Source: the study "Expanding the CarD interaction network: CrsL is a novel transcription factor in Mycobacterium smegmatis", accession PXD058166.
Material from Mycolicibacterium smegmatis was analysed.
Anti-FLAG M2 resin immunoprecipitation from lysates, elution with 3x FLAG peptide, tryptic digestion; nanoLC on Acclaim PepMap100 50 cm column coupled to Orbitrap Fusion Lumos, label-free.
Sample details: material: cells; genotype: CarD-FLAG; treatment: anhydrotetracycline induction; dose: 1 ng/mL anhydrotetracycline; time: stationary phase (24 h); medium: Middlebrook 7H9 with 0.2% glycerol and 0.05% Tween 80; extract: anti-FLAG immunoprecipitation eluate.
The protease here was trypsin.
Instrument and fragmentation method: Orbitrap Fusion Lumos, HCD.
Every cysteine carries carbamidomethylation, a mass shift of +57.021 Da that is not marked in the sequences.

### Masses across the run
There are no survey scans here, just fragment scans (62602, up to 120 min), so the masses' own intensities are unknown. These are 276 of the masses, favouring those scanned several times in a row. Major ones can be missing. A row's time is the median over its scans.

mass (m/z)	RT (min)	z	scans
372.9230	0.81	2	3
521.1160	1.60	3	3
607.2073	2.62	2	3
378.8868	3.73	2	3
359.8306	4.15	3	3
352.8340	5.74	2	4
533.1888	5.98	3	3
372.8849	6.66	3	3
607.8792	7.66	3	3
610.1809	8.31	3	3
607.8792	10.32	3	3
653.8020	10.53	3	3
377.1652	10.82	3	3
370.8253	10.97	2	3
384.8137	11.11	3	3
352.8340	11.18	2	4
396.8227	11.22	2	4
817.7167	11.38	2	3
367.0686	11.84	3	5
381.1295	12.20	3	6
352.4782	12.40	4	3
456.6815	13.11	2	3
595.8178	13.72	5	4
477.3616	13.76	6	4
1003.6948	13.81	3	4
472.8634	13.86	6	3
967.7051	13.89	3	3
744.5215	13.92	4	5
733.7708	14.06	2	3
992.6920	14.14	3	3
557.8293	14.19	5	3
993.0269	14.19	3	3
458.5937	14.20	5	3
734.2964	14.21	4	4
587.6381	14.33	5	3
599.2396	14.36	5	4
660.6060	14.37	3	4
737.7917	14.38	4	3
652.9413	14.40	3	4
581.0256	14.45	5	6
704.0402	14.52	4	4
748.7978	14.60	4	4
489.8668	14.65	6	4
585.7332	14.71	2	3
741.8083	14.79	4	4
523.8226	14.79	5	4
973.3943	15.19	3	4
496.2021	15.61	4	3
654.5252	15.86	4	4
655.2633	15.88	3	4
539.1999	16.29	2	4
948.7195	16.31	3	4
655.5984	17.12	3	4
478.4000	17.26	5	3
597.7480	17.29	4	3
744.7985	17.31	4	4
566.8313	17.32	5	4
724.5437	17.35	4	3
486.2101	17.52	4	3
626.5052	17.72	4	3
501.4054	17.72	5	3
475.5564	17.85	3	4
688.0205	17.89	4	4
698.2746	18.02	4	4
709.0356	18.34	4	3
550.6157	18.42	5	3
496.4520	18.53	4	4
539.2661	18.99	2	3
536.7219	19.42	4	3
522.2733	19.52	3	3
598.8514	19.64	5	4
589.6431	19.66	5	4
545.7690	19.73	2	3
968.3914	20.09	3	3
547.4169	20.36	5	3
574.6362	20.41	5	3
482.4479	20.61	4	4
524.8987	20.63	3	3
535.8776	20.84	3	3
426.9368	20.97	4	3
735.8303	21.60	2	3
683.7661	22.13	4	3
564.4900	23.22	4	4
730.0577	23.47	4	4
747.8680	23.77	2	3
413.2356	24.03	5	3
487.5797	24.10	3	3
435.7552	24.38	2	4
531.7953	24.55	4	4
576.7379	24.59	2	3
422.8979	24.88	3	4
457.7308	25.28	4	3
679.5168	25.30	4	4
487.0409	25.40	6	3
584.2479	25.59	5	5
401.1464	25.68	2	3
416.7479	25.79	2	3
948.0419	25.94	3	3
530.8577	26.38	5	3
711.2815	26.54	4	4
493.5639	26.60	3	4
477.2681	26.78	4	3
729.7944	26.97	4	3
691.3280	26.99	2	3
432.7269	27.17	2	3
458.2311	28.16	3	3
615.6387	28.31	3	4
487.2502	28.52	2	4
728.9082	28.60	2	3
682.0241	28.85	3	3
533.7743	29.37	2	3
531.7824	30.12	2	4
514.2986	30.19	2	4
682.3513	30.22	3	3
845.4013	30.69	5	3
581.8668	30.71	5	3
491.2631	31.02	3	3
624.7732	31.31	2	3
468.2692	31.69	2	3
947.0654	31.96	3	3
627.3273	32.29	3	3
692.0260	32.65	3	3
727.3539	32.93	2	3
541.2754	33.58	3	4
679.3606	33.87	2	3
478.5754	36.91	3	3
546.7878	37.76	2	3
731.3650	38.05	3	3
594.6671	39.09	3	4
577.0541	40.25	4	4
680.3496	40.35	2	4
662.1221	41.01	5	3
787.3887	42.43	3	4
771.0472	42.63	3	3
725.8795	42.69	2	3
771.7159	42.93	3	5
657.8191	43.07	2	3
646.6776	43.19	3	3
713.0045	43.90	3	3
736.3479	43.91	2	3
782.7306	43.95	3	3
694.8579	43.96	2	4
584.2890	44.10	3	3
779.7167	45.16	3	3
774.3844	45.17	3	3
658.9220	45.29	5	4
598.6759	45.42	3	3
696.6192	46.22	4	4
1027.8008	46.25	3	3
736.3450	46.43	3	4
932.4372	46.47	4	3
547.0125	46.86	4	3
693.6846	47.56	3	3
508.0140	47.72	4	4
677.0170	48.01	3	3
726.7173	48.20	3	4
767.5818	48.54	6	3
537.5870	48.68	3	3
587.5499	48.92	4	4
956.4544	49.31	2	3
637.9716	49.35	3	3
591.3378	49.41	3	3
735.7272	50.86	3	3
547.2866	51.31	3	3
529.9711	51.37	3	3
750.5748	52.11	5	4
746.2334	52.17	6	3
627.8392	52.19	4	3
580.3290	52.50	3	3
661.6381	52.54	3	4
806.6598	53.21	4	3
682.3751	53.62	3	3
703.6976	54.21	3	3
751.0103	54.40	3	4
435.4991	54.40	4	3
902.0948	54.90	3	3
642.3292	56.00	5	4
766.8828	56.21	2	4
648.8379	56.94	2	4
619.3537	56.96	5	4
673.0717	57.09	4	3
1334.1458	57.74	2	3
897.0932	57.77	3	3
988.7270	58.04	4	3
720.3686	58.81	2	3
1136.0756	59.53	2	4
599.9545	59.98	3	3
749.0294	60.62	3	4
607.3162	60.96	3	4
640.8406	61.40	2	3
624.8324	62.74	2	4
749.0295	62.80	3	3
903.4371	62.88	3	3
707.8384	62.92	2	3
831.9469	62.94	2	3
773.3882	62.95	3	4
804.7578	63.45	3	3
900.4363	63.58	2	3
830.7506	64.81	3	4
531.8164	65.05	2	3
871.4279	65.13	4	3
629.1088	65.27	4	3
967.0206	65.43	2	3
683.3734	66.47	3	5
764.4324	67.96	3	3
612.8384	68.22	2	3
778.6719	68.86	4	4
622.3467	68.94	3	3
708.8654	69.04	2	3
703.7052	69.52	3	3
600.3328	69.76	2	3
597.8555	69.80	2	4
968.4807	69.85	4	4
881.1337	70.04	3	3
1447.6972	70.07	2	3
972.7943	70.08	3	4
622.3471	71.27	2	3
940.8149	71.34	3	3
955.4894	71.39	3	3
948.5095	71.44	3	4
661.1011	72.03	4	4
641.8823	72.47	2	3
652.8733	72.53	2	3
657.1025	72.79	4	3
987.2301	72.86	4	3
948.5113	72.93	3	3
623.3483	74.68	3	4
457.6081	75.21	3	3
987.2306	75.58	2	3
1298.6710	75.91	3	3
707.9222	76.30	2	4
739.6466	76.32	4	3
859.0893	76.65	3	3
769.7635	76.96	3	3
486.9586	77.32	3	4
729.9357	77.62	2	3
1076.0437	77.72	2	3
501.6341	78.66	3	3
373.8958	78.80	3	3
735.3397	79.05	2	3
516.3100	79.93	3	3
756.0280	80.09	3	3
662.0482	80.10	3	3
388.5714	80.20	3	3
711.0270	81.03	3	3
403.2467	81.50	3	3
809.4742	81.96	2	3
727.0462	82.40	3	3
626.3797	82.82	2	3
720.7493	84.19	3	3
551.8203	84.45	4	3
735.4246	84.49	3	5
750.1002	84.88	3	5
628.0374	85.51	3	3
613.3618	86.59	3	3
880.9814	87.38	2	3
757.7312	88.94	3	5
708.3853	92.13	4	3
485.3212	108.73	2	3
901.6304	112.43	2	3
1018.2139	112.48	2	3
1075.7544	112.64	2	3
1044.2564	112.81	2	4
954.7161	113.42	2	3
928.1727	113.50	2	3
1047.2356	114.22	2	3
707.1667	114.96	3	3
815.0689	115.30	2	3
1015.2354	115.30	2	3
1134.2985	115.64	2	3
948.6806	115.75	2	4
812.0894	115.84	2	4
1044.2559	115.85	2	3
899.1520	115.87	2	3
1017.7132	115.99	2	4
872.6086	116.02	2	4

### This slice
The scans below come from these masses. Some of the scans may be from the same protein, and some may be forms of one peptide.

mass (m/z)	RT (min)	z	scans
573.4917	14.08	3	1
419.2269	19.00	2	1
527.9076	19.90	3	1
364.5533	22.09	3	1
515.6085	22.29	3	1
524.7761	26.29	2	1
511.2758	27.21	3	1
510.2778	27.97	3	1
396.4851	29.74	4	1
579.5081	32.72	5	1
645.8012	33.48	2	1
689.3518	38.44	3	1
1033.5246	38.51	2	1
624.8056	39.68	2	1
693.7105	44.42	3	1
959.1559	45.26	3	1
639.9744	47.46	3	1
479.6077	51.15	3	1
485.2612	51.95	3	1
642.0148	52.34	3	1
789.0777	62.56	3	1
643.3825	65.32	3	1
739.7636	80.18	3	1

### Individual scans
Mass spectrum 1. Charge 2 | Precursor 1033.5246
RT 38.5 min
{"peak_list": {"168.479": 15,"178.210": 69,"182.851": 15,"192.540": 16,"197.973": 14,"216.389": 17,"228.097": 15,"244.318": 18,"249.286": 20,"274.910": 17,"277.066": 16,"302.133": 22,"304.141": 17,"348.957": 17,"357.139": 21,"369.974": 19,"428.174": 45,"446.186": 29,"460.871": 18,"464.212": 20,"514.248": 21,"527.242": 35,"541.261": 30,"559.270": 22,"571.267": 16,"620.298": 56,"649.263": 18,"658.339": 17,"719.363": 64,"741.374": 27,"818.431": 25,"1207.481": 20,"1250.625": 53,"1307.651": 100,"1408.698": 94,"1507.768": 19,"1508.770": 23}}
Ions assigned: int TEA = 302.133, b6-H2O = 541.261, b6 = 559.270, y6 = 620.298, b7 = 658.339, y7 = 719.363, b8-H2O = 741.374, y8 = 818.431, y12 = 1250.625, y13 = 1307.651, y14 = 1408.698, y15 = 1507.768, y15 13C = 1508.770
Putative peptide: LSGTEAVTGPSTFVVTNNGSK
Probability: 90%

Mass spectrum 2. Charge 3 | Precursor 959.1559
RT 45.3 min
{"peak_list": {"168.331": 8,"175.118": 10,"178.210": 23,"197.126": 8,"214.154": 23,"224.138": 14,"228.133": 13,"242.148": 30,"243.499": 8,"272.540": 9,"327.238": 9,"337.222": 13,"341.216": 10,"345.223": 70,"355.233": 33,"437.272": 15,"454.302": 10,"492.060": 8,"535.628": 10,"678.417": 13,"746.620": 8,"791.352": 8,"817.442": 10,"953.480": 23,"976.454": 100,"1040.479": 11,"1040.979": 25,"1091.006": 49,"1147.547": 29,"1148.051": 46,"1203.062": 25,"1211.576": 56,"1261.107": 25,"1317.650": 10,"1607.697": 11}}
Ions assigned: y1 = 175.118, a2 = 214.154, b2-H2O = 224.138, int VQ = 228.133, b2 = 242.148, a3 = 327.238, b3-H2O = 337.222, int IVQ = 341.216, y3 = 345.223, b3 = 355.233, b4-NH3 = 437.272, b4 = 454.302, b6-NH3 = 678.417, parent-NH3 3+ = 953.480, y18 2+ = 976.454, y19 2+ = 1040.479, y19 2+ 13C = 1040.979, y20 2+ = 1091.006, y21 2+ = 1147.547, y21 2+ 13C = 1148.051, y22-NH3 2+ = 1203.062, y22 2+ = 1211.576, y23 2+ = 1261.107, y24 2+ = 1317.650
Putative peptide: QLIVQLTQPGTYQTSCRPGMVGDGIR
Probability: 90%

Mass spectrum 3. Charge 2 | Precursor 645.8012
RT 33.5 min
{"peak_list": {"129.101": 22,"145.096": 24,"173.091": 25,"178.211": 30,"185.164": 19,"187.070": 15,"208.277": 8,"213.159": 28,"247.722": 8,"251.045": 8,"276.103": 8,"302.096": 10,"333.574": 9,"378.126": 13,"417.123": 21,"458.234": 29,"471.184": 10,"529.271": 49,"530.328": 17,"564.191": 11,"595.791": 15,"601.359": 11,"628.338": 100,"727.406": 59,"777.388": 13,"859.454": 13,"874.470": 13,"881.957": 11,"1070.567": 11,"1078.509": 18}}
Ions assigned: b2 = 187.070, b3 = 302.096, int DDF = 378.126, b4 = 417.123, y4 = 458.234, y5 = 529.271, b5 = 564.191, y6 = 628.338, y7 = 727.406, y8 = 874.470
Putative peptide: ADDDFVVAPGER
Probability: 99%

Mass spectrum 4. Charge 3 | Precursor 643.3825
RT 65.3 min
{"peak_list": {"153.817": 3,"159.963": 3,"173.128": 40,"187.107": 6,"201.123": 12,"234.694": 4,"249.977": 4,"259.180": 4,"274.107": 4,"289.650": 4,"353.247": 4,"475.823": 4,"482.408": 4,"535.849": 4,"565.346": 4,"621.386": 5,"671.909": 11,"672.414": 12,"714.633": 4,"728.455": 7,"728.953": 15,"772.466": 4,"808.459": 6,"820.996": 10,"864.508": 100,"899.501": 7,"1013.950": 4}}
Ions assigned: a2 = 173.128, int VS = 187.107, b2 = 201.123, y10 2+ = 621.386, y11 2+ = 671.909, y5 = 672.414, y12 2+ = 728.455, y14 2+ = 820.996, y15 2+ = 864.508, y7-NH3 = 899.501
Putative peptide: TVSGQLTLLVPFIDRIR
Probability: 90%

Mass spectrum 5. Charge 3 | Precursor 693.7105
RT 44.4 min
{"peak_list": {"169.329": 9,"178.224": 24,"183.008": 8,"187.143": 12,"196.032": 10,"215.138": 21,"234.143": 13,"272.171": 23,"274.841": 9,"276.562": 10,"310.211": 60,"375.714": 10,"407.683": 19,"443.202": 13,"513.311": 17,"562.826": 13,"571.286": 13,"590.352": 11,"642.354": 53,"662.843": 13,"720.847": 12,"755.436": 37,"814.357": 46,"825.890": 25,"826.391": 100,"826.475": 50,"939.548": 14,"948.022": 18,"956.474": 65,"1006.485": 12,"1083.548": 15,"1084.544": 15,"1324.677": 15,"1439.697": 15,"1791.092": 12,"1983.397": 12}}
Ions assigned: y2 = 272.171, y4 = 513.311, y5 = 642.354, b13 2+ = 662.843, y6 = 755.436, y7 = 826.475, y8 = 939.548, b9 = 956.474, b13 = 1324.677
Putative peptide: GQEATRAELPSLAIEQIPR
Probability: 90%

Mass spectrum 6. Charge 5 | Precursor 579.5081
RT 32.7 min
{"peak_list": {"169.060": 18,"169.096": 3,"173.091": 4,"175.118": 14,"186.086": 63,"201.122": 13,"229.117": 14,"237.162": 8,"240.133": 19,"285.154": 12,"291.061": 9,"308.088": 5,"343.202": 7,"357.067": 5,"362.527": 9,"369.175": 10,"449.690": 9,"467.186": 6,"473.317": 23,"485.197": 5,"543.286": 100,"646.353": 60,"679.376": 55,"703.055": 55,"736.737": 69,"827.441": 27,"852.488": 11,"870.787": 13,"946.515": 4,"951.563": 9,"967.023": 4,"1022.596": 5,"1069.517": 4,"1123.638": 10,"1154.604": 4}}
Ions assigned: b2-NH3 = 169.060, int TA = 173.091, y1 = 175.118, b2 = 186.086, int VE-CO = 201.122, int VE = 229.117, y4 2+ = 237.162, b3 = 285.154, y6 2+ = 343.202, y9 3+ = 362.527, y4 = 473.317, y9 2+ = 543.286, y17 3+ = 646.353, y18 3+ = 679.376, y19 3+ = 703.055, y20 3+ = 736.737, y23 3+ = 827.441
Putative peptide: ANVEGSQTAVASVRPILDERDPDLGKR
Probability: 90%

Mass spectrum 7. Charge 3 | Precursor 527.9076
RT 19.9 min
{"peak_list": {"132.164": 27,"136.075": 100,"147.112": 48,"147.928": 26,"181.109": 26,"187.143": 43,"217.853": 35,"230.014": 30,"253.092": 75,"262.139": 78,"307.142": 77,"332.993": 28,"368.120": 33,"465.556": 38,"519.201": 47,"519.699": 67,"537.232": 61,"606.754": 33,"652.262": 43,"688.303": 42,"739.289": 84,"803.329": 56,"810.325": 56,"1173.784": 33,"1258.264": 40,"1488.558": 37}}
Ions assigned: y1 = 147.112, y2 = 307.142, y4 = 537.232, y5 = 652.262, y6 = 739.289, y7 = 810.325
Putative peptide: SNQITVEASDTECK
Probability: 90%

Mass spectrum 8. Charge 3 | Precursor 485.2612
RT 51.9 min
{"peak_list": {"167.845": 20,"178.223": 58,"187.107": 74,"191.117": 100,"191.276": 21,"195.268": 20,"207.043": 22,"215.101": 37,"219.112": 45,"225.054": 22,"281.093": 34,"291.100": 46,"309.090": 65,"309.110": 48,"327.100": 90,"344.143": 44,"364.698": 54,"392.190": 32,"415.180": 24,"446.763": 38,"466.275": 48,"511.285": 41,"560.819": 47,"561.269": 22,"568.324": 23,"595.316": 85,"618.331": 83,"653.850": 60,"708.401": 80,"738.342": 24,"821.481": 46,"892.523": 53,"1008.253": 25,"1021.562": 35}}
Ions assigned: int DV-CO = 187.107, a2 = 191.117, int DV = 215.101, b2 = 219.112, int DVE = 344.143, int ADVE = 415.180, y7 2+ = 446.763, y3 = 466.275, y8 2+ = 511.285, y9 2+ = 560.819, y4 = 595.316, y10 2+ = 618.331, y11 2+ = 653.850, y5 = 708.401, y6 = 821.481, y7 = 892.523, y8 = 1021.562
Putative peptide: FADVEALLEKYR
Probability: 99%

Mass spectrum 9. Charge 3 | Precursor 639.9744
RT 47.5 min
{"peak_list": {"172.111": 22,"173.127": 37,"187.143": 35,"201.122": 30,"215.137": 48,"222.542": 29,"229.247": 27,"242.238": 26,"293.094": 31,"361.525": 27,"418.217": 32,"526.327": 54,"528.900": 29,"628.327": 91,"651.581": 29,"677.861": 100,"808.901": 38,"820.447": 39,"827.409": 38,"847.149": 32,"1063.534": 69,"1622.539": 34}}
Ions assigned: y3 = 418.217, y11 2+ = 628.327, y12 2+ = 677.861, y14 2+ = 808.901
Putative peptide: ADDDFVVAPGERLDWGR
Probability: 90%

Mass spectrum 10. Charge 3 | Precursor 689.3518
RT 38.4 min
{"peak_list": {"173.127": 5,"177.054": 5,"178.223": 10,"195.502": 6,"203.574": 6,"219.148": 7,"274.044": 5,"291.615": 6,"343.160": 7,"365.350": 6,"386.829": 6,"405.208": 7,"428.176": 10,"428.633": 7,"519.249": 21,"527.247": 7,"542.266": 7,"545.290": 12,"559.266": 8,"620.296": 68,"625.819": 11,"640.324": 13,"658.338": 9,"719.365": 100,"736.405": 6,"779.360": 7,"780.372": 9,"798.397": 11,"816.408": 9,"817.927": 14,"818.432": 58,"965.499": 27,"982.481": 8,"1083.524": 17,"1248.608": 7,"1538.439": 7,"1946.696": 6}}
Same neutral mass as scan 1, at another charge and at about the same time. The peaks in common include that scan's b6, b7, y6, y7 and y8.
Ions assigned: a2 = 173.127, int TGPS = 343.160, y4 = 405.208, y5 = 519.249, b6 = 559.266, y6 = 620.296, y12 2+ = 625.819, b7-H2O = 640.324, b7 = 658.338, y7 = 719.365, b9-H2O = 798.397, b9 = 816.408, y8 = 818.432, y9 = 965.499, b11-H2O = 982.481, b12-H2O = 1083.524, b13 = 1248.608
Putative peptide: LSGTEAVTGPSTFVVTNNGSK
Probability: 90%

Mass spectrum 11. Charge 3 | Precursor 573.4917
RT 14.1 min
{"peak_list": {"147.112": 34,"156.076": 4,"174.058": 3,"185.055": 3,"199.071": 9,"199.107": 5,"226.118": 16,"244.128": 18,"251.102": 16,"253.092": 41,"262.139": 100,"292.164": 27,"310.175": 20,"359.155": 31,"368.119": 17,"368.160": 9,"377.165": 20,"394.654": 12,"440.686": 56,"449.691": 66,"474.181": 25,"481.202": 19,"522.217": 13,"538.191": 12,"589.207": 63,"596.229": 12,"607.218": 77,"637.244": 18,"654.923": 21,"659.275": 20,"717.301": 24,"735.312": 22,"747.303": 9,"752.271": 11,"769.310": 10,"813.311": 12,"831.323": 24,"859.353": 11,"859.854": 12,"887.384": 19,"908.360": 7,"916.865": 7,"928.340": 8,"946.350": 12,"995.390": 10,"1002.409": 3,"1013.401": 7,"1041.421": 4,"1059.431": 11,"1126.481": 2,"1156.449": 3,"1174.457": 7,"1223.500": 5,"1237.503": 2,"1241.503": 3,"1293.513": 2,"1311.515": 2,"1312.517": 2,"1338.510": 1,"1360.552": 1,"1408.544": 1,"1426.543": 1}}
Ions assigned: nothing assigned
Putative peptide: not identified

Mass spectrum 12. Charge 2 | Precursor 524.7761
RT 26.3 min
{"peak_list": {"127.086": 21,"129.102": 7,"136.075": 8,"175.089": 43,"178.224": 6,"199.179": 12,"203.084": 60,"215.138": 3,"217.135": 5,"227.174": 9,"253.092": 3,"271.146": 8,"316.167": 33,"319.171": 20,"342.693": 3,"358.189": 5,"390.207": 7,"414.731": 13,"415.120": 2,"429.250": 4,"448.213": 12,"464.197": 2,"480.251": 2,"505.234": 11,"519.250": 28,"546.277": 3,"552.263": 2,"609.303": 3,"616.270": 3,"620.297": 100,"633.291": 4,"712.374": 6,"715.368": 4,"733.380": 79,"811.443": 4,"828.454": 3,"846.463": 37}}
Ions assigned: a2 = 175.089, int IL-CO = 199.179, b2 = 203.084, int LT = 215.138, int IL = 227.174, b3 = 316.167, y3 = 319.171, y7-H2O 2+ = 358.189, y8-H2O 2+ = 414.731, b4 = 429.250, y4 = 448.213, y9-H2O 2+ = 480.251, y5 = 519.250, y6 = 620.297, y7-H2O = 715.368, y7 = 733.380, y8-H2O = 828.454, y8 = 846.463
Putative peptide: AMILTAEGSR
Probability: 99%

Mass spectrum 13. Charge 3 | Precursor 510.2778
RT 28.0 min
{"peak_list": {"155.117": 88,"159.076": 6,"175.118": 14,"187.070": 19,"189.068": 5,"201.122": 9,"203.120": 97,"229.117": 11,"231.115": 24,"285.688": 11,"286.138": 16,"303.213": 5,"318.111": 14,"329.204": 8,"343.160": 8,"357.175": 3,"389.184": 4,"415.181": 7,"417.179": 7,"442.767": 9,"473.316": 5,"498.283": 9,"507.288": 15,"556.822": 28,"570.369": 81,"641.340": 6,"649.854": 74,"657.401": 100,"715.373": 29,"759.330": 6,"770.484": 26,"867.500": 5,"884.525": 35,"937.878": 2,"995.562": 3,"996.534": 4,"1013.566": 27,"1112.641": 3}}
Ions assigned: int GE-CO = 159.076, y1 = 175.118, int GE = 187.070, int MG = 189.068, int IS = 201.122, a2 = 203.120, int EV = 229.117, b2 = 231.115, y5 2+ = 285.688, int GEV = 286.138, y2 = 303.213, int MGE = 318.111, y6 2+ = 329.204, int VEN = 343.160, int ENI = 357.175, a4 = 389.184, int GEVE = 415.181, b4 = 417.179, y8 2+ = 442.767, y4 = 473.316, y9-H2O 2+ = 498.283, y9 2+ = 507.288, y10 2+ = 556.822, y5 = 570.369, y12-NH3 2+ = 641.340, y12 2+ = 649.854, y6 = 657.401, y13 2+ = 715.373, b7 = 759.330, y7 = 770.484, y8-NH3 = 867.500, y8 = 884.525, y9-H2O = 995.562, y9-NH3 = 996.534, y9 = 1013.566, y10 = 1112.641
Putative peptide: VMGEVENISPGLKR
Probability: 99%

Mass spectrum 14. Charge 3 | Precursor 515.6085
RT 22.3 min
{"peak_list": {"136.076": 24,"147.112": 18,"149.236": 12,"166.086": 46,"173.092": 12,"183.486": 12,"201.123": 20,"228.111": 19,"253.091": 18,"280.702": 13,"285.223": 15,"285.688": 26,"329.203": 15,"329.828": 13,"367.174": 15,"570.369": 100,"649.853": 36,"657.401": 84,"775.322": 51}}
Compared with scan 13, this peptide measures about 15.99 Da heavier. The peaks in common include scan 13's y5, y5 2+, y6, y6 2+ and y12 2+. Moved by the same mass: that scan's b7 to 775.322.
Ions assigned: int IS = 201.123, y5 2+ = 285.688, y6 2+ = 329.203, y5 = 570.369, y12 2+ = 649.853, y6 = 657.401, b7 = 775.322
Putative peptide: VM(ox)GEVENISPGLKR
Probability: 90%

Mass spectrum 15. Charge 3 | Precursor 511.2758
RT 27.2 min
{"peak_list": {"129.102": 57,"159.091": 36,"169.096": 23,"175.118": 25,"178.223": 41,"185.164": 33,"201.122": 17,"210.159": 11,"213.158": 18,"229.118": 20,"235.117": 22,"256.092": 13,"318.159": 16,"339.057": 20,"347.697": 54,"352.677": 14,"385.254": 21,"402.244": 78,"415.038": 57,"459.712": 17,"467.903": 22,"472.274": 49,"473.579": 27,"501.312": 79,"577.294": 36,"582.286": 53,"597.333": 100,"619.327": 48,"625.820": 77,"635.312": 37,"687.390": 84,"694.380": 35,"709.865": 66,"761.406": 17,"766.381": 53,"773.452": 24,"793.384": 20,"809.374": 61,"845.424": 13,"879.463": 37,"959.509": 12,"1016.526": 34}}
Ions assigned: Imm-W = 159.091, y1 = 175.118, y3 = 402.244, y13 3+ = 473.579, y4 = 501.312, y10 2+ = 577.294, y11 2+ = 625.820, y5 = 687.390, y13 2+ = 709.865, b9 = 845.424, y8 = 959.509, y9 = 1016.526
Putative peptide: LPAPHGGSQWVQVR
Probability: 99%

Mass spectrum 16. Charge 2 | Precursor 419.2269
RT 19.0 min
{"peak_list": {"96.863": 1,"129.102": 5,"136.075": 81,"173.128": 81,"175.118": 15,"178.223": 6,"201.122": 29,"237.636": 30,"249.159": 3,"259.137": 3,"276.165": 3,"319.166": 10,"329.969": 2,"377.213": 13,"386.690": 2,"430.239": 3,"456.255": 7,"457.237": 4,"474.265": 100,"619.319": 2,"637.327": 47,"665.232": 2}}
Ions assigned: Imm-Y = 136.075, a2 = 173.128, y1 = 175.118, b2 = 201.122, y4 2+ = 237.636, y2-NH3 = 259.137, y2 = 276.165, y5 2+ = 319.166, y3 = 377.213, y4-H2O = 456.255, y4-NH3 = 457.237, y4 = 474.265, y5-H2O = 619.319, y5 = 637.327
Putative peptide: SLYPTTR
Probability: 95%

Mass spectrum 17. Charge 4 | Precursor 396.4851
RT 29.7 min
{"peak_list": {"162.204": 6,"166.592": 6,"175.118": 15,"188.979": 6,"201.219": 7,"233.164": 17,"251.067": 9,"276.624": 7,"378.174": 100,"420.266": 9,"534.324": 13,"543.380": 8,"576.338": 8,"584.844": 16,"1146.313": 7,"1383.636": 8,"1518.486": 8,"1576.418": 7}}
Ions assigned: y1 = 175.118, a2 = 233.164, y7 2+ = 420.266, y9 2+ = 534.324, y10-NH3 2+ = 576.338, y10 2+ = 584.844
Putative peptide: FLGPTLDGVRPVRR
Probability: 90%

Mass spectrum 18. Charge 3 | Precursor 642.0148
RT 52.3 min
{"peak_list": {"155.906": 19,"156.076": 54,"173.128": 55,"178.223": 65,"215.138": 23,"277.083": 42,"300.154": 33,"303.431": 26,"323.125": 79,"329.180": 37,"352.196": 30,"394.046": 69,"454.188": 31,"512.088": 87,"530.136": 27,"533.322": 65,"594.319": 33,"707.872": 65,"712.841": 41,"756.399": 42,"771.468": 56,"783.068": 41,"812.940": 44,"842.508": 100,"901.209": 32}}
Ions assigned: y3 = 300.154, b13 2+ = 707.872, b14 2+ = 756.399, b15 2+ = 812.940
Putative peptide: FRIGDDGRLVAVDPLPSP
Probability: 60%

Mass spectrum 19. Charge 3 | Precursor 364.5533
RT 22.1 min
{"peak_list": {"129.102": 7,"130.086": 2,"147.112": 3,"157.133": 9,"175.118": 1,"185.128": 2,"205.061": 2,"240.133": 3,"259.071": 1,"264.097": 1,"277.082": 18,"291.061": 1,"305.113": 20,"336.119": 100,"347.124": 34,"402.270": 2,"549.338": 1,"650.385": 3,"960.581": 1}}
Ions assigned: y1-H2O = 129.102, y1-NH3 = 130.086, y1 = 147.112, a2 = 157.133, b2 = 185.128, y4 = 402.270, y5 = 549.338, y6 = 650.385
Putative peptide: AIEKTFAAIK
Probability: 90%

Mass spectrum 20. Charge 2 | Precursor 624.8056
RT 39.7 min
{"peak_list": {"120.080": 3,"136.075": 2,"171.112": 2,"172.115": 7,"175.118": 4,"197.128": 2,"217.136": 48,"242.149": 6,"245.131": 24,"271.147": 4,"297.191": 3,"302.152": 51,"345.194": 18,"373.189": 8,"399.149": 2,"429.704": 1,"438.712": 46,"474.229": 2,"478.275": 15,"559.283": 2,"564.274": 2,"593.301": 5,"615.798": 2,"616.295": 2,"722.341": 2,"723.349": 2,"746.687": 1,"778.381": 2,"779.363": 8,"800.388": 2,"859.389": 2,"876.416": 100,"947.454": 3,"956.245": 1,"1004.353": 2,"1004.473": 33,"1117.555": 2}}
Ions assigned: Imm-F = 120.080, int LG = 171.112, y1 = 175.118, a2 = 217.136, int LGA = 242.149, b2 = 245.131, b3 = 302.152, a4 = 345.194, b4 = 373.189, int PGED = 399.149, y8-H2O 2+ = 429.704, y8 2+ = 438.712, y9 2+ = 474.229, y4 = 478.275, y11 2+ = 559.283, y5 = 593.301, parent-H2O 2+ = 615.798, parent-NH3 2+ = 616.295, y6 = 722.341, y7 = 779.363, y8-NH3 = 859.389, y8 = 876.416, y9 = 947.454, y10 = 1004.473, y11 = 1117.555
Putative peptide: MLGAPGEDGVFR
Probability: 99%

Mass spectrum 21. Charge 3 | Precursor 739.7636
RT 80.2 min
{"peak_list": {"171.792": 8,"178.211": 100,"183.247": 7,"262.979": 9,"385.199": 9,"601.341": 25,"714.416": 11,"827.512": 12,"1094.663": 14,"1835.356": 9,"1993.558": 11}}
Ions assigned: y6 = 601.341, y7 = 714.416, y8 = 827.512, y11 = 1094.663
Putative peptide: GIPLPAFGDAIAPGIILAQGIGR
Probability: 60%

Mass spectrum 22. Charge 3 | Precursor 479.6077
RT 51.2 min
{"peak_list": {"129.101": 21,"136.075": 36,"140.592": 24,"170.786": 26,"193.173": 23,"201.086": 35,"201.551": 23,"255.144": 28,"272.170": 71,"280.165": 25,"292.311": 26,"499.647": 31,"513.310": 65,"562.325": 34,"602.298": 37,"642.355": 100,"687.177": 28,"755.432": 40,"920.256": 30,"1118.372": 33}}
Compared with scan 5, this peptide measures about 642.31 Da lighter. The peaks in common include that scan's y2, y4, y5 and y6.
Ions assigned: b2 = 201.086, y2-NH3 = 255.144, y2 = 272.170, y4 = 513.310, y10 2+ = 562.325, y5 = 642.355, y6 = 755.432
Putative peptide: AELPSLAIEQIPR
Probability: 99%

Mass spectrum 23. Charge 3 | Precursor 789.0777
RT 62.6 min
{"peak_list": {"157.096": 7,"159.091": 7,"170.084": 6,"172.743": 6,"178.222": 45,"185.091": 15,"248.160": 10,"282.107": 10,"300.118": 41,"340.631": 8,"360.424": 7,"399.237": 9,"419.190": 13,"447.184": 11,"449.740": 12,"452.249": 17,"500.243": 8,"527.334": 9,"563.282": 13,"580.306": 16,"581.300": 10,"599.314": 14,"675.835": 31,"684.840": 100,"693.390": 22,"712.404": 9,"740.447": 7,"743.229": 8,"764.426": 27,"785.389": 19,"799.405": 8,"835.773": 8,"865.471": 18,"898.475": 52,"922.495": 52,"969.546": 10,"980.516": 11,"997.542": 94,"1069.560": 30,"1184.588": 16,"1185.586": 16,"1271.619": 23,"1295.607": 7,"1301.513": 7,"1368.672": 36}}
Ions assigned: int PS-CO = 157.096, Imm-W = 159.091, int PS = 185.091, y2 = 248.160, int PSD-H2O = 282.107, int PSD = 300.118, int VWL = 399.237, int PSDF = 447.184, b8 2+ = 449.740, y4 = 452.249, b5 = 500.243, int KVWL = 527.334, y5-NH3 = 563.282, y5 = 580.306, b6-H2O = 581.300, b6 = 599.314, y13-H2O 2+ = 675.835, y13 2+ = 684.840, y6 = 693.390, y7 = 764.426, b7 = 785.389, y8 = 865.471, b8 = 898.475, y9 = 922.495, a9 = 969.546, b9-NH3 = 980.516, b9 = 997.542, y10 = 1069.560, y11 = 1184.588, y11 13C = 1185.586, y12 = 1271.619, y13 = 1368.672
Putative peptide: GEANKVWLVPSDFGTALQGFTK
Probability: 99%

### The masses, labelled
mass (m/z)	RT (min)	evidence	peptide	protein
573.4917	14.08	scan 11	unknown	-
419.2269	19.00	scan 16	SLYPTTR	UPF0409 lipoprotein (I7FS93)
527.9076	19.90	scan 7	SNQITVEASDTECK	UPF0409 lipoprotein (I7FS93)
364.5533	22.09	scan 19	AIEKTFAAIK	SPFH domain/band 7 family protein (I7FLD9)
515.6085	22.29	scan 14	VM(ox)GEVENISPGLKR	UPF0409 lipoprotein (I7FS93)
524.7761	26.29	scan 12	AMILTAEGSR	SPFH domain/band 7 family protein (I7FLD9)
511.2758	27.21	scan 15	LPAPHGGSQWVQVR	LppP protein (A0R0R0)
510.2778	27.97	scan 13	VMGEVENISPGLKR	UPF0409 lipoprotein (I7FS93)
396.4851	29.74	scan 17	FLGPTLDGVRPVRR	murI
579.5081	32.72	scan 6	ANVEGSQTAVASVRPILDERDPDLGKR	UPF0409 lipoprotein (I7FS93)
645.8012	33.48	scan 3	ADDDFVVAPGER	Pyrimidine permease RutG (A0QQM7)
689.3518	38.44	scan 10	LSGTEAVTGPSTFVVTNNGSK	UPF0409 lipoprotein (I7FS93)
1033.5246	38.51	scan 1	LSGTEAVTGPSTFVVTNNGSK	UPF0409 lipoprotein (I7FS93)
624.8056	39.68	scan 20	MLGAPGEDGVFR	SPFH domain/band 7 family protein (I7FLD9)
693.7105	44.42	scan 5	GQEATRAELPSLAIEQIPR	Conserved MCE-associated protein (I7G956)
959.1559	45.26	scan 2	QLIVQLTQPGTYQTSCRPGMVGDGIR	UPF0409 lipoprotein (I7FS93)
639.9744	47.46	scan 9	ADDDFVVAPGERLDWGR	Pyrimidine permease RutG (A0QQM7)
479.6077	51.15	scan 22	AELPSLAIEQIPR	Conserved MCE-associated protein (I7G956)
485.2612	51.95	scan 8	FADVEALLEKYR	UPF0409 lipoprotein (I7FS93)
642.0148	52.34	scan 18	FRIGDDGRLVAVDPLPSP (uncertain)	LppP protein (A0R0R0), if the peptide is right
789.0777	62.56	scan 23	GEANKVWLVPSDFGTALQGFTK	SPFH domain/band 7 family protein (I7FLD9)
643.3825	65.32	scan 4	TVSGQLTLLVPFIDRIR	SPFH domain/band 7 family protein (I7FLD9)
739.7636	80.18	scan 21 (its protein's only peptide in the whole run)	GIPLPAFGDAIAPGIILAQGIGR (uncertain)	lgt, if the peptide is right (rests on one peptide)

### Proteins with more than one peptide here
- Scans 1, 2, 6, 7, 8, 10, 13, 14 and 16: 7 peptides of UPF0409 lipoprotein (MSMEI_5270, I7FS93). These scans cover residues 43-77, 90-129, 186-192, 308-334 and 339-350 of its 402 residues.
- Scans 3 and 9: 2 peptides of Pyrimidine permease RutG (MSMEG_0810, A0QQM7). These scans cover residues 13-29 of its 431 residues.
- Scans 4, 12, 19, 20 and 23: 5 peptides of SPFH domain/band 7 family protein (MSMEI_3074, I7FLD9). These scans cover residues 46-62, 190-199, 256-265 and 288-321 of its 408 residues.
- Scans 5 and 22: 2 peptides of Conserved MCE-associated protein (MSMEI_5733, I7G956). These scans cover residues 36-54 of its 161 residues.